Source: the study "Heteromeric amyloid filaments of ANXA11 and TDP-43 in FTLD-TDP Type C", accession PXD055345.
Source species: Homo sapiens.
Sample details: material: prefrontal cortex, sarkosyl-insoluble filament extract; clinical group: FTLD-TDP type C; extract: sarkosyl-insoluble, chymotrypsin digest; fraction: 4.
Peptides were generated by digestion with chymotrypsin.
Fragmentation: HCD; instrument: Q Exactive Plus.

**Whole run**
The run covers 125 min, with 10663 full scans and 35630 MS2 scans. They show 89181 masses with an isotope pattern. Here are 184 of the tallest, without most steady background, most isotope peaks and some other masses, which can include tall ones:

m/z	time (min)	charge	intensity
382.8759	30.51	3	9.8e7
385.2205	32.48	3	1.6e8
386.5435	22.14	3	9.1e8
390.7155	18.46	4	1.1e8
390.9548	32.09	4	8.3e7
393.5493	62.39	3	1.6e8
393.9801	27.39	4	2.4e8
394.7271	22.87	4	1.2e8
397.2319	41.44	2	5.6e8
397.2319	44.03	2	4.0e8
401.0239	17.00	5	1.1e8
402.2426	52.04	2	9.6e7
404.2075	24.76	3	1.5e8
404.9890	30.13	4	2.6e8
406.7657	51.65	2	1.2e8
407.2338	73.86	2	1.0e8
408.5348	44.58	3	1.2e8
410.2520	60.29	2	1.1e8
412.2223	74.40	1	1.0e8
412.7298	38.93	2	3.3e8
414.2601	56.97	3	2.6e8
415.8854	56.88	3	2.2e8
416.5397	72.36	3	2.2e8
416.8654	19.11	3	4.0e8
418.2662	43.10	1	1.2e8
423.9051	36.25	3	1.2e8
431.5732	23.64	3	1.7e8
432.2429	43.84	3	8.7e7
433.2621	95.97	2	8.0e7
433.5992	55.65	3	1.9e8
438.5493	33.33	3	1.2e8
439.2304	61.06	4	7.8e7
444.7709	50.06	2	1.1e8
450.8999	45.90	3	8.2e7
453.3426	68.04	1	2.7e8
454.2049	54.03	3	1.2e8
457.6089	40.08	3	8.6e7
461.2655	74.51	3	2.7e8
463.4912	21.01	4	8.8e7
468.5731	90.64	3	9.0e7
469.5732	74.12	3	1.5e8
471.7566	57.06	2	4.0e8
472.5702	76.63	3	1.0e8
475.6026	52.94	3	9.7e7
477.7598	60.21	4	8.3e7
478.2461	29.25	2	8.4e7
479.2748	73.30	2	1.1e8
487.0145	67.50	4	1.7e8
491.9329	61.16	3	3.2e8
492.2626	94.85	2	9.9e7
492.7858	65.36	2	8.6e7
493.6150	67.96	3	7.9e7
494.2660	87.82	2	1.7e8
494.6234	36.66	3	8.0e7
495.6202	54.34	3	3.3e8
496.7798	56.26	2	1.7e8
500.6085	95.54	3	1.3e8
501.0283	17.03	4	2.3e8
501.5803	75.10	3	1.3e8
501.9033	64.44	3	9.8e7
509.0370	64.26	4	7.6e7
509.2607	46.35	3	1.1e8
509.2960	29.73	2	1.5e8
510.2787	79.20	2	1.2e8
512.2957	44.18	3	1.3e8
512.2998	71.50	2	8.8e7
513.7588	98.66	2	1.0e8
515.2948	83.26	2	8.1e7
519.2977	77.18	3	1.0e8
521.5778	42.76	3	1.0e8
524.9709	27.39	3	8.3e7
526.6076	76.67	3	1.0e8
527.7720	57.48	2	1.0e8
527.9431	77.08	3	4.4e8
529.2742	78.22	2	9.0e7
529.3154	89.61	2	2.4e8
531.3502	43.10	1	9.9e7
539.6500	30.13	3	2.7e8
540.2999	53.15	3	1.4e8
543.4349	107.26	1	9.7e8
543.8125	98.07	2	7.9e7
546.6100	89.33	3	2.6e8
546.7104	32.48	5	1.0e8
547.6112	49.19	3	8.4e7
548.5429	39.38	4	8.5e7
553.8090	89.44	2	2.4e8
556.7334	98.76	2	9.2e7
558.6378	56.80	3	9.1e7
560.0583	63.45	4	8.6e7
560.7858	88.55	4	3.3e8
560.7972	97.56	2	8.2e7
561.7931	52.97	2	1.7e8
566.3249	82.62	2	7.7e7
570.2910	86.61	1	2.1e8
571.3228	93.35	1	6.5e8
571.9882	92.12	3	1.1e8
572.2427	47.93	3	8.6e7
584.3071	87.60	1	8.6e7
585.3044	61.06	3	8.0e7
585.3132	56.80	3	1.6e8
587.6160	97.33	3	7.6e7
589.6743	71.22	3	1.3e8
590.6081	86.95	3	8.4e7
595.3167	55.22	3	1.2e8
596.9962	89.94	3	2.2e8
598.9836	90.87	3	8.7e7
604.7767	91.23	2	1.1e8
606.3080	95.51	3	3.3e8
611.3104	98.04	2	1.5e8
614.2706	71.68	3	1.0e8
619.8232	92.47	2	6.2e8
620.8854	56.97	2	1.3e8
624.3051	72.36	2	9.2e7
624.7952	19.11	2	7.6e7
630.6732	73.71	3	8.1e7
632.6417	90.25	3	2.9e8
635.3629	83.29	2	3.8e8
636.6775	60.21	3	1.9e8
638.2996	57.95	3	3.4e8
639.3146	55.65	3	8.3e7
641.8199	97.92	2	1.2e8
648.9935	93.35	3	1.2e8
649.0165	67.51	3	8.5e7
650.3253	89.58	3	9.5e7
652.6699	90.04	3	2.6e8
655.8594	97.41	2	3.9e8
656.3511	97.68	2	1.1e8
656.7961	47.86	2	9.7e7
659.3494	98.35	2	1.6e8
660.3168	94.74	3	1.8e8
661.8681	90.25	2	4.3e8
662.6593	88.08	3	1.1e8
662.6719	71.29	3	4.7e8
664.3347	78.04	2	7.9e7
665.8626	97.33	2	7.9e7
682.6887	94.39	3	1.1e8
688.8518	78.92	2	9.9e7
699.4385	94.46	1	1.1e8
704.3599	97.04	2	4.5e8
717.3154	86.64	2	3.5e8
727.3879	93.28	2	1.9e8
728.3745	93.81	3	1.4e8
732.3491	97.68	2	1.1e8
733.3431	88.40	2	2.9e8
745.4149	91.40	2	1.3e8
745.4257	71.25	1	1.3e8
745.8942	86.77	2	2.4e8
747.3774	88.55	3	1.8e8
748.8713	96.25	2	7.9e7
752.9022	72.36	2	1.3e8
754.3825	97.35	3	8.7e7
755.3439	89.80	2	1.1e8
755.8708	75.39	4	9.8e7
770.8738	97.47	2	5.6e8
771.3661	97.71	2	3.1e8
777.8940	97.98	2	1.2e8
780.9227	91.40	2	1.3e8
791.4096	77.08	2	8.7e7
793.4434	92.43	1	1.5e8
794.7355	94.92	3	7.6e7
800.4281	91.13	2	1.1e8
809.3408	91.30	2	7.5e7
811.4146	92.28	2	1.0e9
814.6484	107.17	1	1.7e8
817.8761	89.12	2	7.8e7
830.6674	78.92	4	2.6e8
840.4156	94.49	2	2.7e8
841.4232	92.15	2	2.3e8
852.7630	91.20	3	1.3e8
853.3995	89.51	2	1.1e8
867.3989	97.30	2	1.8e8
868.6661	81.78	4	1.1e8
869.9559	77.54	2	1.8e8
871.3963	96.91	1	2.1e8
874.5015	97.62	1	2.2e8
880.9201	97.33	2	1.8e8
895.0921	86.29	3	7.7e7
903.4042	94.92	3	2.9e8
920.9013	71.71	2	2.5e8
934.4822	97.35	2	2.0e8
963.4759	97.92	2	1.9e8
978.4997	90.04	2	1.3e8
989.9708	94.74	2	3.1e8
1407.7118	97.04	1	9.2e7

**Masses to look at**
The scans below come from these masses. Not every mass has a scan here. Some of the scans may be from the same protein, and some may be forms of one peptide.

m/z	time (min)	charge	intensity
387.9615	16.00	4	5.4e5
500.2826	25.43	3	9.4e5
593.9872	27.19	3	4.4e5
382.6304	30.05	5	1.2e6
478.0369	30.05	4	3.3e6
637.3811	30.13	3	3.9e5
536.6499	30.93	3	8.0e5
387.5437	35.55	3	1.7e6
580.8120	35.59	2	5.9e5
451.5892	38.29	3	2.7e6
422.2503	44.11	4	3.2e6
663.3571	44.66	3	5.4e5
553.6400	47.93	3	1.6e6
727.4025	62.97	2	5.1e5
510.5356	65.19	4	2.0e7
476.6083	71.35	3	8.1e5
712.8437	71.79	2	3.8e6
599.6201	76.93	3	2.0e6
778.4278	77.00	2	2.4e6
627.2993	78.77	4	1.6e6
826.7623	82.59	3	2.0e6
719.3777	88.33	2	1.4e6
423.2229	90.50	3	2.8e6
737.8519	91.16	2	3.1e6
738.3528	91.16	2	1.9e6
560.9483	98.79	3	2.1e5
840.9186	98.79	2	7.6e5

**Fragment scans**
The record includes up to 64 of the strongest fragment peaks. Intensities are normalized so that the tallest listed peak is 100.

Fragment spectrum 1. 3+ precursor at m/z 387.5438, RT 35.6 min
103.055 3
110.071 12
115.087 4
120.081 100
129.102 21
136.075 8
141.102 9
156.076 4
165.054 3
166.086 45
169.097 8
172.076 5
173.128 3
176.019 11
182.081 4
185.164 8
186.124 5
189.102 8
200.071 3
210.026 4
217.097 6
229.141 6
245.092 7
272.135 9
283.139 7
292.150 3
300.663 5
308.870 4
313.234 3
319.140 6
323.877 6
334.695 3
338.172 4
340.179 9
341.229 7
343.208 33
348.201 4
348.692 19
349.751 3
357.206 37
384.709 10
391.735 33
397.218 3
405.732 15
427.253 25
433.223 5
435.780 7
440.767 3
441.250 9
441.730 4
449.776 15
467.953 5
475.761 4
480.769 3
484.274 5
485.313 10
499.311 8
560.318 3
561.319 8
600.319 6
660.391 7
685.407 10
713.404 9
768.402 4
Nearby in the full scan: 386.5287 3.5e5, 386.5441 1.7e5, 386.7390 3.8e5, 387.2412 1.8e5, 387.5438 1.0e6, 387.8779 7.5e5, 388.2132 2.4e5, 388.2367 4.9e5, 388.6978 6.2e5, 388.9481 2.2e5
Match: SRKNNIPANF, high, 99%
Source protein: UAP56-interacting factor (FYTTD1, Q96QD9)
Matched peaks:
| m/z | ion |
|---|---|
| 166.086 | y(1) |
| 600.319 | b(5) |
| 300.663 | b(5)++ |
| 713.404 | b(6) |
| 357.206 | b(6)++ |
| 405.732 | b(7)++ |
| 441.250 | b(8)++ |
| 292.150 | b(5)-NH3++ |
| 348.201 | b(6)-H2O++ |
| 348.692 | b(6)-NH3++ |
| 397.218 | b(7)-NH3++ |
| 685.407 | a(6) |
| 283.139 | int. PAN |
| 120.081 | imm(F) |

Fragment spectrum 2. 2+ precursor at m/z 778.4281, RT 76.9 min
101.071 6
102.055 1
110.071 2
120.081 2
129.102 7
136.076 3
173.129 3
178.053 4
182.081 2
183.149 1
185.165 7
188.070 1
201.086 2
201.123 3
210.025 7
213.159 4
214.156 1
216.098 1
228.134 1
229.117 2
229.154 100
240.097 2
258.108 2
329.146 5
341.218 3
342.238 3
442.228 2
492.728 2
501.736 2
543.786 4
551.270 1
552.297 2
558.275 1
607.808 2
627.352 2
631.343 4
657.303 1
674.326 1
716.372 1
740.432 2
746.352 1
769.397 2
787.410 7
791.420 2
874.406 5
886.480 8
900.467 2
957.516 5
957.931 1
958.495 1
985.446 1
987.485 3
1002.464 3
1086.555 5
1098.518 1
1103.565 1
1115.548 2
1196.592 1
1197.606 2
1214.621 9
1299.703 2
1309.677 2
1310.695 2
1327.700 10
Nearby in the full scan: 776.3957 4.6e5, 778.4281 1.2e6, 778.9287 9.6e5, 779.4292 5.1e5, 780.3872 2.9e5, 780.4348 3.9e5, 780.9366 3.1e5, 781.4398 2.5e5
Match: LVQSC[+57.0215]KAVAEQIPL, high, 99%
Source protein: Talin-1 (TLN1, Q9Y490)
Matched peaks:
| m/z | ion |
|---|---|
| 229.154 | y(2) |
| 342.238 | y(3) |
| 213.159 | b(2) |
| 341.218 | b(3) |
| 716.372 | b(6) |
| 787.410 | b(7) |
| 886.480 | b(8) |
| 957.516 | b(9) |
| 1086.555 | b(10) |
| 543.786 | b(10)++ |
| 1214.621 | b(11) |
| 607.808 | b(11)++ |
| 1327.700 | b(12) |
| 769.397 | b(7)-H2O |
| 1309.677 | b(12)-H2O |
| 185.165 | a(2) |
| 1299.703 | a(12) |
| 201.086 | int. AE |
| 216.098 | int. QS |
| 228.134 | int. VQ |
| 240.097 | int. EQ-H2O |
| 258.108 | int. EQ |
| 329.146 | int. AEQ |
| 442.228 | int. AEQI |
| 101.071 | imm(Q) |
| 102.055 | imm(E) |

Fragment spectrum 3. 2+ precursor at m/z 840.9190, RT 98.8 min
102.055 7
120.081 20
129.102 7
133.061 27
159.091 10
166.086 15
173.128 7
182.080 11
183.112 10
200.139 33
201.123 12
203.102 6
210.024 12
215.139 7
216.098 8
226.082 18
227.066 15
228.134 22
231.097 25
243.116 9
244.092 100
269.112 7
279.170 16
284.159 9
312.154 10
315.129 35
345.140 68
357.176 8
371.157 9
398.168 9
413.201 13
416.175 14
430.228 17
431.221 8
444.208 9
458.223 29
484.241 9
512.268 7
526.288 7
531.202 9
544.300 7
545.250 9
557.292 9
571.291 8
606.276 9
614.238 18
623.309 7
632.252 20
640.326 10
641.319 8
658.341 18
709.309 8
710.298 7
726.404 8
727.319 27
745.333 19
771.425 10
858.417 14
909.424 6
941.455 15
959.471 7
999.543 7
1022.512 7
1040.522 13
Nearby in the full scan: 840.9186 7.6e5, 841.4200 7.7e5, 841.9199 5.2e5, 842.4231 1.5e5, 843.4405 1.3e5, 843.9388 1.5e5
Match: DQATDTILTVTENIF, high, 99%
Source protein: Talin-1 (TLN1, Q9Y490)
Matched peaks:
| m/z | ion |
|---|---|
| 166.086 | y(1) |
| 279.170 | y(2) |
| 623.309 | y(5) |
| 244.092 | b(2) |
| 315.129 | b(3) |
| 416.175 | b(4) |
| 531.202 | b(5) |
| 632.252 | b(6) |
| 745.333 | b(7) |
| 858.417 | b(8) |
| 959.471 | b(9) |
| 606.276 | y(5)-NH3 |
| 226.082 | b(2)-H2O |
| 227.066 | b(2)-NH3 |
| 398.168 | b(4)-H2O |
| 614.238 | b(6)-H2O |
| 727.319 | b(7)-H2O |
| 941.455 | b(9)-H2O |
| 1040.522 | b(10)-H2O |
| 216.098 | a(2) |
| 173.128 | int. TV-CO |
| 183.112 | int. TV-H2O |
| 200.139 | int. NI-CO |
| 201.123 | int. TV |
| 203.102 | int. TE-CO |
| 215.139 | int. TI |
| 228.134 | int. NI |
| 231.097 | int. TE |
| 345.140 | int. TEN |
| 357.176 | int. ENI |
| 444.208 | int. VTEN |
| 458.223 | int. TENI |
| 102.055 | imm(E) |
| 120.081 | imm(F) |

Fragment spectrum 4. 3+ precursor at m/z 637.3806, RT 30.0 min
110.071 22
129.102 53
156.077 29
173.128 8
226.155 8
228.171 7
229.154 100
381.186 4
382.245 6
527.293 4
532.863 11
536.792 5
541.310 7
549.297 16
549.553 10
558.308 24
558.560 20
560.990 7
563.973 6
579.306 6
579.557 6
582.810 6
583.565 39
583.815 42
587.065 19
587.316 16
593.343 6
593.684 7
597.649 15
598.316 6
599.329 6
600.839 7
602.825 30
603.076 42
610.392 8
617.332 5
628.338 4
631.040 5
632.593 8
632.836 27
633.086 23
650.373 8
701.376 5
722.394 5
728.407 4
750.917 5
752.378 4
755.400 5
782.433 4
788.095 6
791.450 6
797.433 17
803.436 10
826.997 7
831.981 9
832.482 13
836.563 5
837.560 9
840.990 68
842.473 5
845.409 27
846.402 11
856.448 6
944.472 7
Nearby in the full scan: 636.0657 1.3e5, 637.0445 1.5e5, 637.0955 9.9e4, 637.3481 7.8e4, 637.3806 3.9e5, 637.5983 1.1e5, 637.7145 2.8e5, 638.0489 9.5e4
Match: TKREQSDVKKVPKGVPL picked at isotope +1, fairly high, 90%
Source protein: UAP56-interacting factor (FYTTD1, Q96QD9)
Matched peaks:
| m/z | ion |
|---|---|
| 229.154 | y(2) |
| 610.392 | y(6) |
| 837.560 | y(8) |
| 532.863 | y(10)++ |
| 845.409 | b(7) |
| 944.472 | b(8) |
| 536.792 | b(9)++ |
| 600.839 | b(10)++ |
| 650.373 | b(11)++ |
| 791.450 | b(14)++ |
| 840.990 | b(15)++ |
| 831.981 | b(15)-H2O++ |
| 832.482 | b(15)-NH3++ |
| 631.040 | prec-H2O+++ |
| 382.245 | int. VPKG |

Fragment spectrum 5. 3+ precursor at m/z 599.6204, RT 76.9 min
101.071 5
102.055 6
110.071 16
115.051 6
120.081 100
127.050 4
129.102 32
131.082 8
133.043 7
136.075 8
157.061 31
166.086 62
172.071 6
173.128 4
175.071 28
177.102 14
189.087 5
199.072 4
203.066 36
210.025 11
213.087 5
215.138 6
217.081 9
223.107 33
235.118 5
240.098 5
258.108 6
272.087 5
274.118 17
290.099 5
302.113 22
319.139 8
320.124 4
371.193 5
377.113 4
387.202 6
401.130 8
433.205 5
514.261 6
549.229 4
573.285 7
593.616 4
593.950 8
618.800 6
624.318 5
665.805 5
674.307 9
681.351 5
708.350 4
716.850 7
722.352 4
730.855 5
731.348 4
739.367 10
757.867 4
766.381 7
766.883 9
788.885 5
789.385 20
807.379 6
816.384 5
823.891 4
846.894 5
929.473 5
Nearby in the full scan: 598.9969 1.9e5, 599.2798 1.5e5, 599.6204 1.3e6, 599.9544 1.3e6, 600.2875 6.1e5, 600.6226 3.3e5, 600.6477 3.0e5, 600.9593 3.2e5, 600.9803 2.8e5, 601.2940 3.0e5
Match: SDSEC[+57.0215]AKKALEQLNGF, fairly high, 90%
Source protein: RNA-binding protein 39 (RBM39, Q14498)
Matched peaks:
| m/z | ion |
|---|---|
| 166.086 | y(1) |
| 223.107 | y(2) |
| 203.066 | b(2) |
| 290.099 | b(3) |
| 674.307 | b(12)++ |
| 730.855 | b(13)++ |
| 816.384 | b(15)++ |
| 319.139 | y(3)-H2O |
| 320.124 | y(3)-NH3 |
| 433.205 | y(4)-NH3 |
| 681.351 | y(12)-NH3++ |
| 788.885 | y(14)-H2O++ |
| 789.385 | y(14)-NH3++ |
| 846.894 | y(15)-NH3++ |
| 272.087 | b(3)-H2O |
| 401.130 | b(4)-H2O |
| 665.805 | b(12)-NH3++ |
| 807.379 | b(15)-H2O++ |
| 175.071 | a(2) |
| 593.616 | prec-H2O+++ |
| 593.950 | prec-NH3+++ |
| 172.071 | int. NG |
| 189.087 | int. SE-CO |
| 199.072 | int. SE-H2O |
| 217.081 | int. SE |
| 240.098 | int. EQ-H2O |
| 258.108 | int. EQ |
| 371.193 | int. LEQ |
| 377.113 | int. SEC[+57.0215] |
| 101.071 | imm(Q) |
| 102.055 | imm(E) |
| 120.081 | imm(F) |
| 133.043 | imm(C(cam)) |

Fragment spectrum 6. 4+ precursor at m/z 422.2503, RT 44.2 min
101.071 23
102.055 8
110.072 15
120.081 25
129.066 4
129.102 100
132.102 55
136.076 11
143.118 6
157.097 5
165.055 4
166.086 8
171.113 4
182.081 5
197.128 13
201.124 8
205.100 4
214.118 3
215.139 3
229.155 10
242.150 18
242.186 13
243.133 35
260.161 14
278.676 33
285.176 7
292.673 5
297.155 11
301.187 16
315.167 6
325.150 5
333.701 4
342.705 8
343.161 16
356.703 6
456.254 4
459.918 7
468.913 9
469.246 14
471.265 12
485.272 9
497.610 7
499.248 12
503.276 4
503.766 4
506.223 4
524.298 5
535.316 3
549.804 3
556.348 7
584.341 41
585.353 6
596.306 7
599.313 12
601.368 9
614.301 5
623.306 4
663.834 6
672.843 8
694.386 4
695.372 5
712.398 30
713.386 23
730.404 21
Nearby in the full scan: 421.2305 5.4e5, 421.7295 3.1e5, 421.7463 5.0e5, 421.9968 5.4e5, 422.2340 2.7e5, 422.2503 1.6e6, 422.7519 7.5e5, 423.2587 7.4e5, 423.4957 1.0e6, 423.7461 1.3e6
Match: KKLITSMRDKAPGQL, fairly high, 85%
Source protein: Talin-1 (TLN1, Q9Y490)
Matched peaks:
| m/z | ion |
|---|---|
| 132.102 | y(1) |
| 260.161 | y(2) |
| 485.272 | y(5) |
| 129.102 | b(2)++ |
| 242.186 | b(4)++ |
| 242.150 | y(2)-H2O |
| 243.133 | y(2)-NH3 |
| 315.167 | int. DKA |
| 471.265 | int. RDKA |
| 101.071 | imm(Q) |

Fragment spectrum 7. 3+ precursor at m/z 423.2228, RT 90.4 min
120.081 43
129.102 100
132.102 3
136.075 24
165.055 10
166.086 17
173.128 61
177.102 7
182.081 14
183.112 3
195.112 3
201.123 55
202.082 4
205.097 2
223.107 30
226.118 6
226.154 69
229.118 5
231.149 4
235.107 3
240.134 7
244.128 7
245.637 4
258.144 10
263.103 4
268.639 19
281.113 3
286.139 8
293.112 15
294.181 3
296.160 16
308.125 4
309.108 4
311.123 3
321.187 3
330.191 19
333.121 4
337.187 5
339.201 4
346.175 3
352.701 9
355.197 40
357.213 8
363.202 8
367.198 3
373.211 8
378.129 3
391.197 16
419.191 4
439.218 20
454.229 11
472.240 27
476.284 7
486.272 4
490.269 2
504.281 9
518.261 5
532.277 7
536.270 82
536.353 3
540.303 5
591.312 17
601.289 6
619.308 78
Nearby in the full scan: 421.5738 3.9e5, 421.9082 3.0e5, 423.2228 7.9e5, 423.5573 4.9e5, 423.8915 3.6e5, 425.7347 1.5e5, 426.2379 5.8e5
Match: DLKDFLPKEY, high, 99%
Source protein: Talin-1 (TLN1, Q9Y490)
Matched peaks:
| m/z | ion |
|---|---|
| 182.081 | y(1) |
| 311.123 | y(2) |
| 439.218 | y(3) |
| 536.270 | y(4) |
| 268.639 | y(4)++ |
| 229.118 | b(2) |
| 357.213 | b(3) |
| 472.240 | b(4) |
| 619.308 | b(5) |
| 293.112 | y(2)-H2O |
| 518.261 | y(4)-H2O |
| 339.201 | b(3)-H2O |
| 454.229 | b(4)-H2O |
| 201.123 | a(2) |
| 591.312 | a(5) |
| 226.154 | int. PK |
| 235.107 | int. DF-CO |
| 240.134 | int. KE-H2O |
| 244.128 | int. KD |
| 258.144 | int. KE |
| 263.103 | int. DF |
| 337.187 | int. PKE-H2O |
| 355.197 | int. PKE |
| 391.197 | int. KDF |
| 504.281 | int. LKDF |
| 120.081 | imm(F) |
| 136.075 | imm(Y) |

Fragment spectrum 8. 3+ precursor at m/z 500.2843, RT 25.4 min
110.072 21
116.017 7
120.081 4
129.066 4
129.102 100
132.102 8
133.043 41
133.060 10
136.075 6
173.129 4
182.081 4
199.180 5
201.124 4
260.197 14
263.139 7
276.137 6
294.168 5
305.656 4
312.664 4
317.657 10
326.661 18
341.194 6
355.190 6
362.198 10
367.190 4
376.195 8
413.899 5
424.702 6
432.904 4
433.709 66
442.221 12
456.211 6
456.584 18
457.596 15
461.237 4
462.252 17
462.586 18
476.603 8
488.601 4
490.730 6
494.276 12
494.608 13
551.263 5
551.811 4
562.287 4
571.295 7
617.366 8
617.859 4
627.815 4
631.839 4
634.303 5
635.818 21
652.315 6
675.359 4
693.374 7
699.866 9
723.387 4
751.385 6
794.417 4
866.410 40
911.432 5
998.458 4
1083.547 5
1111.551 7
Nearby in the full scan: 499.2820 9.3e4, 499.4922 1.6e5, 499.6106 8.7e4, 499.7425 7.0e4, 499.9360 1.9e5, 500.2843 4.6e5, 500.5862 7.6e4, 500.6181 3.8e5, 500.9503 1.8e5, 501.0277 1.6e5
Match: AGHSRTVSDSIKKL, high, 99%
Source protein: Talin-1 (TLN1, Q9Y490)
Matched peaks:
| m/z | ion |
|---|---|
| 132.102 | y(1) |
| 260.197 | y(2) |
| 617.366 | y(11)++ |
| 457.596 | y(12)+++ |
| 476.603 | y(13)+++ |
| 129.066 | b(2) |
| 305.656 | b(6)++ |
| 355.190 | b(7)++ |
| 911.432 | b(9) |
| 998.458 | b(10) |
| 1111.551 | b(11) |
| 490.730 | b(10)-H2O++ |
| 675.359 | b(13)-H2O++ |
| 1083.547 | a(11) |
| 494.276 | prec-H2O+++ |
| 494.608 | prec-NH3+++ |
| 110.072 | imm(H) |

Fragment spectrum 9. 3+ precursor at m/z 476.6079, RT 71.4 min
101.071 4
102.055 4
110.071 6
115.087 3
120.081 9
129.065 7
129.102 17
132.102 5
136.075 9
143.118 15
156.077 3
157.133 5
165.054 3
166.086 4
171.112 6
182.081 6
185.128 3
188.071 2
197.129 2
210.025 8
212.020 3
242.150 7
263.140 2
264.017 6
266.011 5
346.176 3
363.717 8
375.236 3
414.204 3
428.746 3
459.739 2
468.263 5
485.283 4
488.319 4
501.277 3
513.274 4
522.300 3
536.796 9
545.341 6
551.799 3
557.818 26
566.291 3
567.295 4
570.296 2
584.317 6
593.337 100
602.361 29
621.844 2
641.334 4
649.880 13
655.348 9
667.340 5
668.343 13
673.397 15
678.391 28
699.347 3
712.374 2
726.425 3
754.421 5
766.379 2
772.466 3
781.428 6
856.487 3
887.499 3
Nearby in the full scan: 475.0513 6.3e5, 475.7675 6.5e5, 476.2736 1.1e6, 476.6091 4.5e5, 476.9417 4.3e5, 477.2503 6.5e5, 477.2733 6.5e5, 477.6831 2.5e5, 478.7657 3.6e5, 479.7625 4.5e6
Match: AGIAARDVAGGLRSL picked at isotope +1, high, 99%
Source protein: Talin-1 (TLN1, Q9Y490)
Matched peaks:
| m/z | ion |
|---|---|
| 132.102 | y(1) |
| 375.236 | y(3) |
| 488.319 | y(4) |
| 545.341 | y(5) |
| 602.361 | y(6) |
| 673.397 | y(7) |
| 772.466 | y(8) |
| 887.499 | y(9) |
| 522.300 | y(10)++ |
| 557.818 | y(11)++ |
| 593.337 | y(12)++ |
| 649.880 | y(13)++ |
| 678.391 | y(14)++ |
| 129.065 | b(2) |
| 242.150 | b(3) |
| 655.348 | b(7) |
| 754.421 | b(8) |
| 101.071 | a(2) |
| 726.425 | a(8) |
| 143.118 | int. GI-CO |
| 157.133 | int. IA-CO |
| 171.112 | int. GI |
| 185.128 | int. IA |

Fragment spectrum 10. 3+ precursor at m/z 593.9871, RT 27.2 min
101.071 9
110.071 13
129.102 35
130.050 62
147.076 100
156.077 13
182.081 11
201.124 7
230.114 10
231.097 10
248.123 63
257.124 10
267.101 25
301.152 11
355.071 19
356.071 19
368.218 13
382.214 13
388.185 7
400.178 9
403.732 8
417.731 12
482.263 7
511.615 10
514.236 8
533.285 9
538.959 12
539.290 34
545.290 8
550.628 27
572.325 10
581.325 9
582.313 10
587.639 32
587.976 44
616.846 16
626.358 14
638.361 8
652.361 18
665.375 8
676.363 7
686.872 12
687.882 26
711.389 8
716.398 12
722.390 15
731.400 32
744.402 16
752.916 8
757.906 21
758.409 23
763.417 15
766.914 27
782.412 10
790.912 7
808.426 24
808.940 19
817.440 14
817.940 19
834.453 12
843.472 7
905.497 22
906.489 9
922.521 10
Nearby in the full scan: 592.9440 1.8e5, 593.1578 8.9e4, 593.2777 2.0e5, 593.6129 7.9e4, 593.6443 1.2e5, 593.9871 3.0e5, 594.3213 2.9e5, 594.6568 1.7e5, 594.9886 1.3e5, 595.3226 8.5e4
Match: VQRLEHAAKQAAASATQ, high, 99%
Source protein: Talin-1 (TLN1, Q9Y490)
Matched peaks:
| m/z | ion |
|---|---|
| 147.076 | y(1) |
| 248.123 | y(2) |
| 626.358 | b(5) |
| 763.417 | b(6) |
| 382.214 | b(6)++ |
| 834.453 | b(7) |
| 417.731 | b(7)++ |
| 905.497 | b(8) |
| 581.325 | b(10)++ |
| 616.846 | b(11)++ |
| 652.361 | b(12)++ |
| 687.882 | b(13)++ |
| 731.400 | b(14)++ |
| 766.914 | b(15)++ |
| 817.440 | b(16)++ |
| 130.050 | y(1)-NH3 |
| 230.114 | y(2)-H2O |
| 231.097 | y(2)-NH3 |
| 301.152 | y(3)-H2O |
| 388.185 | y(4)-H2O |
| 572.325 | b(10)-H2O++ |
| 722.390 | b(14)-H2O++ |
| 757.906 | b(15)-H2O++ |
| 758.409 | b(15)-NH3++ |
| 808.426 | b(16)-H2O++ |
| 587.976 | prec-H2O+++ |
| 101.071 | imm(Q) |
| 110.071 | imm(H) |
| 817.940 | b(16)++ isotope |

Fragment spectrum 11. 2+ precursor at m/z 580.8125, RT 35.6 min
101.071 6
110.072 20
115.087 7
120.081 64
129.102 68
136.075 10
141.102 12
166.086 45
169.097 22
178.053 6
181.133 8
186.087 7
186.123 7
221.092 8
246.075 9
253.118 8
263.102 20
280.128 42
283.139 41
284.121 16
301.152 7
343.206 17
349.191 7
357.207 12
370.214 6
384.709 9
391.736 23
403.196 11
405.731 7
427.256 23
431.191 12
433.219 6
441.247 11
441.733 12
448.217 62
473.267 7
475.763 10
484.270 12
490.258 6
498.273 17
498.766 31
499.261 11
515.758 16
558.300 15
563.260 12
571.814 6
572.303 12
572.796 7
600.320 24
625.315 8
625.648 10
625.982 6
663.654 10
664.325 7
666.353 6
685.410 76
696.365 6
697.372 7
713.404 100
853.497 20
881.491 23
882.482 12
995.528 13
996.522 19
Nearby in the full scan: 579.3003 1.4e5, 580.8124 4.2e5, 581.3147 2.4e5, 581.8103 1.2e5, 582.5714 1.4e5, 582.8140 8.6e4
The same neutral mass as scan 1, at another charge and at about the same time. Recurring here: scan 1's b(5), b(6), b(6)++, b(7)++, b(8)++ and y(1).
Match: SRKNNIPANF, high, 98%
Source protein: UAP56-interacting factor (FYTTD1, Q96QD9)
Matched peaks:
| m/z | ion |
|---|---|
| 166.086 | y(1) |
| 280.128 | y(2) |
| 448.217 | y(4) |
| 600.320 | b(5) |
| 713.404 | b(6) |
| 357.207 | b(6)++ |
| 405.731 | b(7)++ |
| 881.491 | b(8) |
| 441.247 | b(8)++ |
| 995.528 | b(9) |
| 498.273 | b(9)++ |
| 263.102 | y(2)-NH3 |
| 431.191 | y(4)-NH3 |
| 685.410 | a(6) |
| 853.497 | a(8) |
| 572.303 | prec-NH3++ |
| 141.102 | int. PA-CO |
| 169.097 | int. PA |
| 186.087 | int. AN |
| 283.139 | int. PAN |
| 120.081 | imm(F) |

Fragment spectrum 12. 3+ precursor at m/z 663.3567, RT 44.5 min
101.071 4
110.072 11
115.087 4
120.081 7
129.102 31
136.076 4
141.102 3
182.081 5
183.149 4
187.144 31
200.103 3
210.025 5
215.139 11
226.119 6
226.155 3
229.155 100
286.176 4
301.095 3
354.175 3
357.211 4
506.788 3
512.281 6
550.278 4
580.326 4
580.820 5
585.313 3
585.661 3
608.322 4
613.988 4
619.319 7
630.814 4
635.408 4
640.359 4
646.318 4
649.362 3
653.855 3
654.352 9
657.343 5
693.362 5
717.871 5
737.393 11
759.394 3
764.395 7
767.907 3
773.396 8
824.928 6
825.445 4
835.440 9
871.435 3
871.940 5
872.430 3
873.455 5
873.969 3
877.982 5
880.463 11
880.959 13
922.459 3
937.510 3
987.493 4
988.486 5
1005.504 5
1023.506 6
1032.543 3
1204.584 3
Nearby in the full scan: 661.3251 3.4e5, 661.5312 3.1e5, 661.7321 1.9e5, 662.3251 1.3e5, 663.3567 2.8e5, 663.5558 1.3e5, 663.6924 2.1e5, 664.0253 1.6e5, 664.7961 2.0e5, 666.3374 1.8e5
Match: TIAAAQHAASTPKASAGPQPL, high, 99%
Source protein: Talin-1 (TLN1, Q9Y490)
Matched peaks:
| m/z | ion |
|---|---|
| 229.155 | y(2) |
| 215.139 | b(2) |
| 286.176 | b(3) |
| 357.211 | b(4) |
| 693.362 | b(7) |
| 764.395 | b(8) |
| 835.440 | b(9) |
| 922.459 | b(10) |
| 1023.506 | b(11) |
| 767.907 | b(17)++ |
| 880.463 | b(19)++ |
| 1005.504 | b(11)-H2O |
| 759.394 | b(17)-NH3++ |
| 871.940 | b(19)-NH3++ |
| 187.144 | a(2) |
| 657.343 | prec-H2O+++ |
| 200.103 | int. AQ |
| 226.119 | int. PQ |
| 226.155 | int. PK |
| 354.175 | int. AGPQ |
| 512.281 | int. PKASAG |
| 101.071 | imm(Q) |
| 110.072 | imm(H) |
| 880.959 | b(19)++ isotope |

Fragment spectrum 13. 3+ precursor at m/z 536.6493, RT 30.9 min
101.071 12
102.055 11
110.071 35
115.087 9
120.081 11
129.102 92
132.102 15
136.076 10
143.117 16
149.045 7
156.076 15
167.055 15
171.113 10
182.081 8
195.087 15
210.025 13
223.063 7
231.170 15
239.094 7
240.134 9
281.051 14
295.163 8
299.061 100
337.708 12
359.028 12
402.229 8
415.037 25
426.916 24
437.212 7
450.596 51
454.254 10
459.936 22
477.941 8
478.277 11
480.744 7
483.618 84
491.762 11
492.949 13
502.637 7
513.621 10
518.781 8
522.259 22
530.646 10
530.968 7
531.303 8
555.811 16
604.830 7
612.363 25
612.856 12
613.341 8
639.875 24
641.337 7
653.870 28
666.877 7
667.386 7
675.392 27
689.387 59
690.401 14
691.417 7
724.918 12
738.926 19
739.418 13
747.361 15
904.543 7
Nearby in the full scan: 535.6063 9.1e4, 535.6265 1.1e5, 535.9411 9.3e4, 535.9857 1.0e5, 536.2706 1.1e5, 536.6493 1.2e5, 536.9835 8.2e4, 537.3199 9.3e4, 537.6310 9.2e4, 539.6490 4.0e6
Match: LRQNEGQRKPVAVL, fairly high, 90%
Source protein: UAP56-interacting factor (FYTTD1, Q96QD9)
Matched peaks:
| m/z | ion |
|---|---|
| 132.102 | y(1) |
| 231.170 | y(2) |
| 641.337 | b(5) |
| 491.762 | b(8)++ |
| 555.811 | b(9)++ |
| 653.870 | b(11)++ |
| 689.387 | b(12)++ |
| 738.926 | b(13)++ |
| 739.418 | y(13)-NH3++ |
| 613.341 | a(5) |
| 530.646 | prec-H2O+++ |
| 530.968 | prec-NH3+++ |
| 101.071 | imm(Q) |
| 102.055 | imm(E) |
| 531.303 | prec-NH3+++ isotope |

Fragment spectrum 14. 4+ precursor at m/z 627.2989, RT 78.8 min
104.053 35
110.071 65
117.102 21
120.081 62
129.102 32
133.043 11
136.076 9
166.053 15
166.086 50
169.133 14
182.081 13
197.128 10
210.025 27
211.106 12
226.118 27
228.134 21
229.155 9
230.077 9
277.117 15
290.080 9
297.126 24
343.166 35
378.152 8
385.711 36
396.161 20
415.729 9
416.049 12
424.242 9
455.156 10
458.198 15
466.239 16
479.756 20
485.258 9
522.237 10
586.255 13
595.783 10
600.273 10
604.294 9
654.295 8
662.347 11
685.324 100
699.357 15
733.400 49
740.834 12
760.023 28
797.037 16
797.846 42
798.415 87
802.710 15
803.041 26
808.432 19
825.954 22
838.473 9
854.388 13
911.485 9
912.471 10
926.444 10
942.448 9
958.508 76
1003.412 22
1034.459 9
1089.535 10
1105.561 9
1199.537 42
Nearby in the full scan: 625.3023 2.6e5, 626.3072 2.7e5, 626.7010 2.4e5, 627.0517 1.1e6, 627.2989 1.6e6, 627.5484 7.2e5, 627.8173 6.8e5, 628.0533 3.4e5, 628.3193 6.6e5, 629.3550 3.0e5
Match: VQARDDILNGSHPVSFDKAC[+57.0215]EF picked at isotope +1, high, 98%
Source protein: Talin-1 (TLN1, Q9Y490)
Matched peaks:
| m/z | ion |
|---|---|
| 166.086 | y(1) |
| 455.156 | y(3) |
| 654.295 | y(5) |
| 1003.412 | y(8) |
| 1199.537 | y(10) |
| 600.273 | y(10)++ |
| 740.834 | y(13)++ |
| 797.846 | y(14)++ |
| 854.388 | y(15)++ |
| 760.023 | y(20)+++ |
| 802.710 | y(21)+++ |
| 228.134 | b(2) |
| 685.324 | b(6) |
| 343.166 | b(6)++ |
| 798.415 | b(7) |
| 911.485 | b(8) |
| 926.444 | b(17)++ |
| 277.117 | y(2)-H2O |
| 211.106 | b(2)-NH3 |
| 169.133 | int. PV-CO |
| 197.128 | int. PV |
| 290.080 | int. C[+57.0215]E |
| 396.161 | int. NGSH |
| 458.198 | int. ARDD |
| 110.071 | imm(H) |
| 120.081 | imm(F) |
| 133.043 | imm(C(cam)) |
| 803.041 | y(21)+++ isotope |

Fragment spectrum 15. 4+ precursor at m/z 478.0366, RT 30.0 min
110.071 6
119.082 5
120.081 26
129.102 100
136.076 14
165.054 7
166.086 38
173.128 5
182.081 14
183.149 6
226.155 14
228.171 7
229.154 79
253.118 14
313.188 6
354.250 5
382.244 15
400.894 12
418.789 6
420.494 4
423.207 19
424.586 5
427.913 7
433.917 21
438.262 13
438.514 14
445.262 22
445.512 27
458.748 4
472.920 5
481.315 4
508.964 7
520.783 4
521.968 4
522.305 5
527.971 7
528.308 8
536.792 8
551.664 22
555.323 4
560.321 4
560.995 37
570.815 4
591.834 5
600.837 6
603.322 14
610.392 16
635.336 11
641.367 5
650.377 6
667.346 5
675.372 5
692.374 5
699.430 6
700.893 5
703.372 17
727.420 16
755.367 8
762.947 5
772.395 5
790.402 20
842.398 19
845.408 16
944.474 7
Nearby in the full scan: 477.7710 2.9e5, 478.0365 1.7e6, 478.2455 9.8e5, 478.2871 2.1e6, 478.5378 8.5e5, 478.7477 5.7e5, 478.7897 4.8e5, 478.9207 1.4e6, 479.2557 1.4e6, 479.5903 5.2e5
Match: TKREQSDVKKVPKGVPL, high, 98%
Source protein: UAP56-interacting factor (FYTTD1, Q96QD9)
Matched peaks:
| m/z | ion |
|---|---|
| 229.154 | y(2) |
| 610.392 | y(6) |
| 845.408 | b(7) |
| 423.207 | b(7)++ |
| 944.474 | b(8) |
| 536.792 | b(9)++ |
| 600.837 | b(10)++ |
| 400.894 | b(10)+++ |
| 650.377 | b(11)++ |
| 433.917 | b(11)+++ |
| 762.947 | b(13)++ |
| 508.964 | b(13)+++ |
| 527.971 | b(14)+++ |
| 560.995 | b(15)+++ |
| 591.834 | b(10)-H2O++ |
| 641.367 | b(11)-H2O++ |
| 382.244 | int. VPKG |
| 528.308 | b(14)+++ isotope |
Probably mixed in: ISTRSSASF (2+, m/z 478.25): y(1) 166.086, y(2) 253.118, b(7) 703.372, y(7) 755.367, b(8) 790.402, y(8) 842.398

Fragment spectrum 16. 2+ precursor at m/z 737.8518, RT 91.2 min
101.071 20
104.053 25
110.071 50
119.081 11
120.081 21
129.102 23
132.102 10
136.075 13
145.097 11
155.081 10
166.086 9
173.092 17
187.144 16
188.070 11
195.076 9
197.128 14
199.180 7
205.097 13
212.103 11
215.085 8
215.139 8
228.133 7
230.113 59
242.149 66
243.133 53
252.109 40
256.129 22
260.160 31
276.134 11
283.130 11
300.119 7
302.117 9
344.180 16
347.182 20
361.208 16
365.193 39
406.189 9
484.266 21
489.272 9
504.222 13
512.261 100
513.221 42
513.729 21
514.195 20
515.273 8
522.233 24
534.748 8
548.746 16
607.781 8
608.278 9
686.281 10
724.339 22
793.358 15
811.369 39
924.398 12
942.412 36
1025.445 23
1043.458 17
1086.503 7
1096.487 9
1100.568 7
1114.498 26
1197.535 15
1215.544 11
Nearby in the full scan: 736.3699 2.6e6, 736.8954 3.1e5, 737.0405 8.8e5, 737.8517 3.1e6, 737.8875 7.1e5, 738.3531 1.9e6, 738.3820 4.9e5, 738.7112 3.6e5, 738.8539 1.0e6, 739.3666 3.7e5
Match: HNLFPDSMTATQL, high, 99%
Source protein: RNA-binding protein 39 (RBM39, Q14498)
Matched peaks:
| m/z | ion |
|---|---|
| 132.102 | y(1) |
| 260.160 | y(2) |
| 361.208 | y(3) |
| 252.109 | b(2) |
| 365.193 | b(3) |
| 512.261 | b(4) |
| 724.339 | b(6) |
| 811.369 | b(7) |
| 406.189 | b(7)++ |
| 942.412 | b(8) |
| 1043.458 | b(9) |
| 522.233 | b(9)++ |
| 1114.498 | b(10) |
| 1215.544 | b(11) |
| 608.278 | b(11)++ |
| 242.149 | y(2)-H2O |
| 243.133 | y(2)-NH3 |
| 344.180 | y(3)-NH3 |
| 347.182 | b(3)-H2O |
| 793.358 | b(7)-H2O |
| 924.398 | b(8)-H2O |
| 1025.445 | b(9)-H2O |
| 1096.487 | b(10)-H2O |
| 548.746 | b(10)-H2O++ |
| 1197.535 | b(11)-H2O |
| 484.266 | a(4) |
| 1086.503 | a(10) |
| 145.097 | int. TA-CO |
| 155.081 | int. TA-H2O |
| 173.092 | int. TA |
| 212.103 | int. TQ-H2O |
| 228.133 | int. NL |
| 230.113 | int. TQ |
| 300.119 | int. PDS |
| 101.071 | imm(Q) |
| 104.053 | imm(M) |
| 110.071 | imm(H) |
| 120.081 | imm(F) |

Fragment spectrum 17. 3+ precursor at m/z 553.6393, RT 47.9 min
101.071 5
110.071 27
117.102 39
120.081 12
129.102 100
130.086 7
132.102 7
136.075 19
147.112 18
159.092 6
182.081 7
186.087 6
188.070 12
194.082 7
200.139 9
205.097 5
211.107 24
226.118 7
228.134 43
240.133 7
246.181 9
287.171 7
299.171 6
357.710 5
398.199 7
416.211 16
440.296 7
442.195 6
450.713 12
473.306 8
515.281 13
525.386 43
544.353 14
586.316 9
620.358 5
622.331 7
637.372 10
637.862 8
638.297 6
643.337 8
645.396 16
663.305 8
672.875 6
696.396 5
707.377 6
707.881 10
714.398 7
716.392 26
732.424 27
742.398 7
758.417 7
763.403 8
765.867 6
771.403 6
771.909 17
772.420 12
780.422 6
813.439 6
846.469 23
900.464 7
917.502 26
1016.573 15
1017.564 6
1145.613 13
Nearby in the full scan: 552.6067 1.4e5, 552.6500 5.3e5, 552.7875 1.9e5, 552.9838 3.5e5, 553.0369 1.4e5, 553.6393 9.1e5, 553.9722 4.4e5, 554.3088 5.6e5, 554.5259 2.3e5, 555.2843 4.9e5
Match: VQSAKEVANSTANLVK, high, 99%
Source protein: Talin-1 (TLN1, Q9Y490) (or a close relative)
Matched peaks:
| m/z | ion |
|---|---|
| 147.112 | y(1) |
| 246.181 | y(2) |
| 473.306 | y(4) |
| 645.396 | y(6) |
| 732.424 | y(7) |
| 846.469 | y(8) |
| 917.502 | y(9) |
| 1016.573 | y(10) |
| 1145.613 | y(11) |
| 672.875 | y(13)++ |
| 716.392 | y(14)++ |
| 780.422 | y(15)++ |
| 228.134 | b(2) |
| 643.337 | b(6) |
| 813.439 | b(8) |
| 707.377 | b(14)++ |
| 129.102 | y(1)-H2O |
| 130.086 | y(1)-NH3 |
| 357.710 | y(7)-H2O++ |
| 707.881 | y(14)-NH3++ |
| 771.909 | y(15)-NH3++ |
| 211.107 | b(2)-NH3 |
| 200.139 | a(2) |
| 287.171 | a(3) |
| 186.087 | int. AN |
| 299.171 | int. ANL |
| 416.211 | int. SAKE |
| 101.071 | imm(Q) |

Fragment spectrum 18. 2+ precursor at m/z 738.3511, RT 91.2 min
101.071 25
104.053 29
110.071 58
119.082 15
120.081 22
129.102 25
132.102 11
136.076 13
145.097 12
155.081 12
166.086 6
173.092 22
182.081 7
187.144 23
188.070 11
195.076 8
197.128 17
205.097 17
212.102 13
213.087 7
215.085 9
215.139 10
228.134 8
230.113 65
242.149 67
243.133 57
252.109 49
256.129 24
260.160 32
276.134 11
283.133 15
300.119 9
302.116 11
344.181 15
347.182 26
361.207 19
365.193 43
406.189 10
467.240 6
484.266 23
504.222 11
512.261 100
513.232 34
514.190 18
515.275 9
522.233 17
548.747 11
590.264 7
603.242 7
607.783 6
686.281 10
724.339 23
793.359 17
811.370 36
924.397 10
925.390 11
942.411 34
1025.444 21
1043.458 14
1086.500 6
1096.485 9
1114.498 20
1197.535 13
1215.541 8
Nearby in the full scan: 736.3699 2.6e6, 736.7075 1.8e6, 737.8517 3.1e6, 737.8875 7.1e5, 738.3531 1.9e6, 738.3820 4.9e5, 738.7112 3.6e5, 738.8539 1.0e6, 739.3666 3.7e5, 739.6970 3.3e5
Match: HNLFPDSMTATQL picked at isotope +1, high, 99%
Source protein: RNA-binding protein 39 (RBM39, Q14498)
Matched peaks:
| m/z | ion |
|---|---|
| 132.102 | y(1) |
| 260.160 | y(2) |
| 361.207 | y(3) |
| 252.109 | b(2) |
| 365.193 | b(3) |
| 512.261 | b(4) |
| 724.339 | b(6) |
| 811.370 | b(7) |
| 406.189 | b(7)++ |
| 942.411 | b(8) |
| 1043.458 | b(9) |
| 522.233 | b(9)++ |
| 1114.498 | b(10) |
| 1215.541 | b(11) |
| 242.149 | y(2)-H2O |
| 243.133 | y(2)-NH3 |
| 344.181 | y(3)-NH3 |
| 347.182 | b(3)-H2O |
| 793.359 | b(7)-H2O |
| 924.397 | b(8)-H2O |
| 925.390 | b(8)-NH3 |
| 1025.444 | b(9)-H2O |
| 513.232 | b(9)-H2O++ |
| 1096.485 | b(10)-H2O |
| 548.747 | b(10)-H2O++ |
| 1197.535 | b(11)-H2O |
| 484.266 | a(4) |
| 1086.500 | a(10) |
| 145.097 | int. TA-CO |
| 155.081 | int. TA-H2O |
| 173.092 | int. TA |
| 212.102 | int. TQ-H2O |
| 213.087 | int. PD |
| 228.134 | int. NL |
| 230.113 | int. TQ |
| 300.119 | int. PDS |
| 603.242 | int. PDSMTA |
| 101.071 | imm(Q) |
| 104.053 | imm(M) |
| 110.071 | imm(H) |
| 120.081 | imm(F) |

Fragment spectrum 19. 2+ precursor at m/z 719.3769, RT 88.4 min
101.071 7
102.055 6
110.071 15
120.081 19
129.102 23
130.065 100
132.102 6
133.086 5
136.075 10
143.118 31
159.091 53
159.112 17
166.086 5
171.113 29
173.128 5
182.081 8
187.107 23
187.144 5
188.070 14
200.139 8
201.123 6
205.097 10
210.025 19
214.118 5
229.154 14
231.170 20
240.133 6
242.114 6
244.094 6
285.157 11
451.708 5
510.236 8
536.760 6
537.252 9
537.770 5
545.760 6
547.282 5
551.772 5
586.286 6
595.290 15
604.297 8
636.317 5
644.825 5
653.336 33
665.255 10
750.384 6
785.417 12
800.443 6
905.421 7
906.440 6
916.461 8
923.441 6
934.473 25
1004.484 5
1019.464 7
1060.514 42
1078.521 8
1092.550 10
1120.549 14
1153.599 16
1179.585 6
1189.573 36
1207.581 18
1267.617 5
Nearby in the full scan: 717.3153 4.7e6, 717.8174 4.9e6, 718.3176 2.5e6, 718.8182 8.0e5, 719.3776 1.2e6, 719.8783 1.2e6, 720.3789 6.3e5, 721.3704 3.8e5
Match: AVNPRDPPSWSVL, high, 99%
Source protein: Talin-1 (TLN1, Q9Y490)
Matched peaks:
| m/z | ion |
|---|---|
| 132.102 | y(1) |
| 231.170 | y(2) |
| 785.417 | y(7) |
| 1153.599 | y(10) |
| 171.113 | b(2) |
| 285.157 | b(3) |
| 653.336 | b(6) |
| 750.384 | b(7) |
| 934.473 | b(9) |
| 1120.549 | b(10) |
| 1207.581 | b(11) |
| 604.297 | b(11)++ |
| 916.461 | b(9)-H2O |
| 551.772 | b(10)-H2O++ |
| 1189.573 | b(11)-H2O |
| 595.290 | b(11)-H2O++ |
| 644.825 | b(12)-H2O++ |
| 143.118 | a(2) |
| 1092.550 | a(10) |
| 1179.585 | a(11) |
| 159.112 | int. SV-CO |
| 187.107 | int. SV |
| 214.118 | int. VN |
| 159.091 | imm(W) |

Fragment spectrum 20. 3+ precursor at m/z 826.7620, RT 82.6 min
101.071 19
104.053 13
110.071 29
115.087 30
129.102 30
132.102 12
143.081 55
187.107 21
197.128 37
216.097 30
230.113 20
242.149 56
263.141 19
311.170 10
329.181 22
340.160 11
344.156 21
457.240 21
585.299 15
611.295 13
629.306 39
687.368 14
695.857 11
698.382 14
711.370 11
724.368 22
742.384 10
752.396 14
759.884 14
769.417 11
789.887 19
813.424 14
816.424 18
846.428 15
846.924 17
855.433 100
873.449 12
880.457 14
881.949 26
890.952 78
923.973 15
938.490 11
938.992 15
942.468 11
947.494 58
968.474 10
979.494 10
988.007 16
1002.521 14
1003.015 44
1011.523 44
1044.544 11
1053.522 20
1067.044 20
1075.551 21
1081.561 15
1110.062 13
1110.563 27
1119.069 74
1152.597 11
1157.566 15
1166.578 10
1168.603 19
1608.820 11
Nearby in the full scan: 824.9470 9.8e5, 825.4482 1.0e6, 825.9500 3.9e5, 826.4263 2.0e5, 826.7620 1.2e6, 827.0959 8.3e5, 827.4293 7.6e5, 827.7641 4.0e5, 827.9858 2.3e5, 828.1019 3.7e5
Match: AAVSQQLAPREGISQEALHTQML, high, 99%
Source protein: Talin-1 (TLN1, Q9Y490)
Matched peaks:
| m/z | ion |
|---|---|
| 132.102 | y(1) |
| 263.141 | y(2) |
| 629.306 | y(5) |
| 742.384 | y(6) |
| 813.424 | y(7) |
| 942.468 | y(8) |
| 1157.566 | y(10) |
| 855.433 | y(15)++ |
| 890.952 | y(16)++ |
| 947.494 | y(17)++ |
| 1011.523 | y(18)++ |
| 1075.551 | y(19)++ |
| 1119.069 | y(20)++ |
| 1168.603 | y(21)++ |
| 143.081 | b(2) |
| 242.149 | b(3) |
| 329.181 | b(4) |
| 457.240 | b(5) |
| 585.299 | b(6) |
| 698.382 | b(7) |
| 769.417 | b(8) |
| 1044.544 | b(20)++ |
| 611.295 | y(5)-H2O |
| 846.428 | y(15)-H2O++ |
| 846.924 | y(15)-NH3++ |
| 881.949 | y(16)-H2O++ |
| 938.490 | y(17)-H2O++ |
| 1002.521 | y(18)-H2O++ |
| 1003.015 | y(18)-NH3++ |
| 1067.044 | y(19)-NH3++ |
| 1110.062 | y(20)-H2O++ |
| 1110.563 | y(20)-NH3++ |
| 311.170 | b(4)-H2O |
| 752.396 | b(8)-NH3 |
| 115.087 | a(2) |
| 187.107 | int. VS |
| 216.097 | int. SQ |
| 230.113 | int. TQ |
| 344.156 | int. SQQ |
| 101.071 | imm(Q) |
| 104.053 | imm(M) |
| 110.071 | imm(H) |
| 938.992 | y(17)-H2O++ isotope |

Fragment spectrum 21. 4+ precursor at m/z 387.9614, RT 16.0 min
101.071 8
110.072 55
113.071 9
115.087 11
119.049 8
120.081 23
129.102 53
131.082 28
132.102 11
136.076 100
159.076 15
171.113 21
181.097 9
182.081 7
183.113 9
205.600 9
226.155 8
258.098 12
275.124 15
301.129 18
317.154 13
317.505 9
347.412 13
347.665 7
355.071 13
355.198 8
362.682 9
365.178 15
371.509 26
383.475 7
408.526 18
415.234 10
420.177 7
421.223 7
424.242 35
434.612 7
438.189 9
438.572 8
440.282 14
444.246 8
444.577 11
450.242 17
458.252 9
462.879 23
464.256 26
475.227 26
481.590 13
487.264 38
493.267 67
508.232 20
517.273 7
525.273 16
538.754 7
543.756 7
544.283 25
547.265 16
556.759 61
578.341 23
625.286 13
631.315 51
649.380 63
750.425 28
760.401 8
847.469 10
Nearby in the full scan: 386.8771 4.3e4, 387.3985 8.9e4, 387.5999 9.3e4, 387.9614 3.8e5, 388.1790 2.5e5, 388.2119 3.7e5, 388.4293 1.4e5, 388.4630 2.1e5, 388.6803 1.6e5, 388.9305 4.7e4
Match: ASARTTNPTAKRQF, high, 99%
Source protein: Talin-1 (TLN1, Q9Y490)
Matched peaks:
| m/z | ion |
|---|---|
| 450.242 | y(3) |
| 578.341 | y(4) |
| 649.380 | y(5) |
| 750.425 | y(6) |
| 424.242 | y(7)++ |
| 464.256 | y(12)+++ |
| 493.267 | y(13)+++ |
| 159.076 | b(2) |
| 487.264 | b(5) |
| 415.234 | y(7)-H2O++ |
| 131.082 | a(2) |
| 101.071 | imm(Q) |
| 120.081 | imm(F) |

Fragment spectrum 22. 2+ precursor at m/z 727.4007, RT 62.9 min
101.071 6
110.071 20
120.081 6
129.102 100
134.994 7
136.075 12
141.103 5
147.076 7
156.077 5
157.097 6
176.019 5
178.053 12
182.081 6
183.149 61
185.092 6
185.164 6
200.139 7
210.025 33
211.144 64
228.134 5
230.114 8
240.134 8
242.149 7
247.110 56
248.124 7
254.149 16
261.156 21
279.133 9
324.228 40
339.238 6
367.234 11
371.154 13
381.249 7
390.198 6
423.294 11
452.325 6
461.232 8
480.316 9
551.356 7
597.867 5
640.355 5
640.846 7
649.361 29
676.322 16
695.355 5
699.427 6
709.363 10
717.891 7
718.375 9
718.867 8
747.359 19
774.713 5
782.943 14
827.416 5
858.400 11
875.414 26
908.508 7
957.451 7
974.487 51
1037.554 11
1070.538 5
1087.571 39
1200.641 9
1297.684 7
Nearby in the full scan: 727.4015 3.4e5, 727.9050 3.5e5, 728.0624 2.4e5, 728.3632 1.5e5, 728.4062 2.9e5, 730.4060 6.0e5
Match: GVPIIVQASQAEKN, high, 99%
Source protein: RNA-binding protein 39 (RBM39, Q14498) (or a close relative)
Matched peaks:
| m/z | ion |
|---|---|
| 261.156 | y(2) |
| 390.198 | y(3) |
| 461.232 | y(4) |
| 676.322 | y(6) |
| 747.359 | y(7) |
| 875.414 | y(8) |
| 974.487 | y(9) |
| 1087.571 | y(10) |
| 1200.641 | y(11) |
| 649.361 | y(12)++ |
| 157.097 | b(2) |
| 254.149 | b(3) |
| 367.234 | b(4) |
| 480.316 | b(5) |
| 858.400 | y(8)-NH3 |
| 957.451 | y(9)-NH3 |
| 1070.538 | y(10)-NH3 |
| 640.355 | y(12)-H2O++ |
| 640.846 | y(12)-NH3++ |
| 129.102 | a(2) |
| 339.238 | a(4) |
| 452.325 | a(5) |
| 183.149 | int. PI-CO |
| 200.139 | int. VQ-CO |
| 211.144 | int. PI |
| 228.134 | int. VQ |
| 324.228 | int. PII |
| 423.294 | int. VPII |
| 551.356 | int. PIIVQ |
| 101.071 | imm(Q) |

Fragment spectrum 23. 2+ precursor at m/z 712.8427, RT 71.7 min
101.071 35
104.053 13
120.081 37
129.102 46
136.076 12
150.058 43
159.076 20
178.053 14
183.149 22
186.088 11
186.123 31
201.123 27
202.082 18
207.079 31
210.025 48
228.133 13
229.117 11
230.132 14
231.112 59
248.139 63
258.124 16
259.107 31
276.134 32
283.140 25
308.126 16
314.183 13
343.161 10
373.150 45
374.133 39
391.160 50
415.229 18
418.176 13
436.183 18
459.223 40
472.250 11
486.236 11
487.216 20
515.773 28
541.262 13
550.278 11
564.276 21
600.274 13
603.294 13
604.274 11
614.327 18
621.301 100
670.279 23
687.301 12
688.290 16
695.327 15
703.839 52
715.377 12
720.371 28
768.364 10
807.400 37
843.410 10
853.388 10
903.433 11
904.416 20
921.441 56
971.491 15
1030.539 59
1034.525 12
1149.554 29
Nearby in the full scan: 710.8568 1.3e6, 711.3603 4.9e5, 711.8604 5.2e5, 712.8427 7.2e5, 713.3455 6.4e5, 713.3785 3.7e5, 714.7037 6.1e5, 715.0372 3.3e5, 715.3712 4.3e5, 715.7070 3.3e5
Match: QFDINSVGKQTGM, high, 99%
Source protein: UAP56-interacting factor (FYTTD1, Q96QD9)
Matched peaks:
| m/z | ion |
|---|---|
| 150.058 | y(1) |
| 207.079 | y(2) |
| 308.126 | y(3) |
| 436.183 | y(4) |
| 564.276 | y(5) |
| 621.301 | y(6) |
| 720.371 | y(7) |
| 807.400 | y(8) |
| 921.441 | y(9) |
| 1034.525 | y(10) |
| 1149.554 | y(11) |
| 276.134 | b(2) |
| 391.160 | b(3) |
| 418.176 | y(4)-H2O |
| 603.294 | y(6)-H2O |
| 604.274 | y(6)-NH3 |
| 903.433 | y(9)-H2O |
| 904.416 | y(9)-NH3 |
| 258.124 | b(2)-H2O |
| 259.107 | b(2)-NH3 |
| 373.150 | b(3)-H2O |
| 374.133 | b(3)-NH3 |
| 486.236 | b(4)-H2O |
| 487.216 | b(4)-NH3 |
| 600.274 | b(5)-H2O |
| 687.301 | b(6)-H2O |
| 688.290 | b(6)-NH3 |
| 971.491 | b(9)-H2O |
| 550.278 | b(10)-H2O++ |
| 101.071 | a(1) |
| 248.139 | a(2) |
| 703.839 | prec-H2O++ |
| 159.076 | int. TG |
| 186.123 | int. GK |
| 201.123 | int. DI-CO |
| 202.082 | int. NS |
| 228.133 | int. IN |
| 229.117 | int. DI |
| 314.183 | int. GKQ |
| 343.161 | int. DIN |
| 415.229 | int. GKQT |
| 104.053 | imm(M) |
| 120.081 | imm(F) |

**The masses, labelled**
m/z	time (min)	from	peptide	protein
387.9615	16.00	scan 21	ASARTTNPTAKRQF	TLN1
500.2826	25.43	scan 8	AGHSRTVSDSIKKL	TLN1
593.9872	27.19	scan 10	VQRLEHAAKQAAASATQ	TLN1
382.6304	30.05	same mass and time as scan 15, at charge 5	TKREQSDVKKVPKGVPL	FYTTD1
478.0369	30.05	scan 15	TKREQSDVKKVPKGVPL	FYTTD1
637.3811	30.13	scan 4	TKREQSDVKKVPKGVPL picked at isotope +1	FYTTD1
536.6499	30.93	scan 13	LRQNEGQRKPVAVL	FYTTD1
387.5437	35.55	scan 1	SRKNNIPANF	FYTTD1
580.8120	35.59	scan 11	SRKNNIPANF	FYTTD1
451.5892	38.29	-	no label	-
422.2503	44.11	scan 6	KKLITSMRDKAPGQL	TLN1
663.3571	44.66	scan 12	TIAAAQHAASTPKASAGPQPL	TLN1
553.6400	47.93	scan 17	VQSAKEVANSTANLVK	TLN1 (or a close relative)
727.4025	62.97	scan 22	GVPIIVQASQAEKN	RBM39 (or a close relative)
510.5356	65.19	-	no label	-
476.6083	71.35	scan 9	AGIAARDVAGGLRSL picked at isotope +1	TLN1
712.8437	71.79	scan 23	QFDINSVGKQTGM	FYTTD1
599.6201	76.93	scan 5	SDSEC[+57.0215]AKKALEQLNGF	RBM39
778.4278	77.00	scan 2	LVQSC[+57.0215]KAVAEQIPL	TLN1
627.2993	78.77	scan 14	VQARDDILNGSHPVSFDKAC[+57.0215]EF picked at isotope +1	TLN1
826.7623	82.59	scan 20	AAVSQQLAPREGISQEALHTQML	TLN1
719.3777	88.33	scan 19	AVNPRDPPSWSVL	TLN1
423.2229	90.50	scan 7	DLKDFLPKEY	TLN1
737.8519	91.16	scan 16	HNLFPDSMTATQL	RBM39
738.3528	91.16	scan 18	HNLFPDSMTATQL picked at isotope +1	RBM39
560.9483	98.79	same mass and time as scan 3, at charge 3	DQATDTILTVTENIF	TLN1
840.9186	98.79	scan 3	DQATDTILTVTENIF	TLN1

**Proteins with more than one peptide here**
- Scans 1, 4, 11, 13, 15 and 23: 4 peptides of UAP56-interacting factor (FYTTD1, Q96QD9). These scans cover residues 144-157, 164-173 and 260-289 of its 318 residues.
- Scans 2, 3, 6, 7, 8, 9, 10, 12, 14, 17, 19, 20 and 21: 13 peptides of Talin-1 (TLN1, Q9Y490). These scans cover residues 217-238, 261-270, 799-813, 914-965, 1117-1131, 1512-1541, 1621-1659 and 1681-1703 of its 2541 residues. 1 of the peptides could also come from a close relative.
- Scans 5, 16, 18 and 22: 3 peptides of RNA-binding protein 39 (RBM39, Q14498). These scans cover residues 220-233, 299-314 and 512-524 of its 530 residues. 1 of the peptides could also come from a close relative.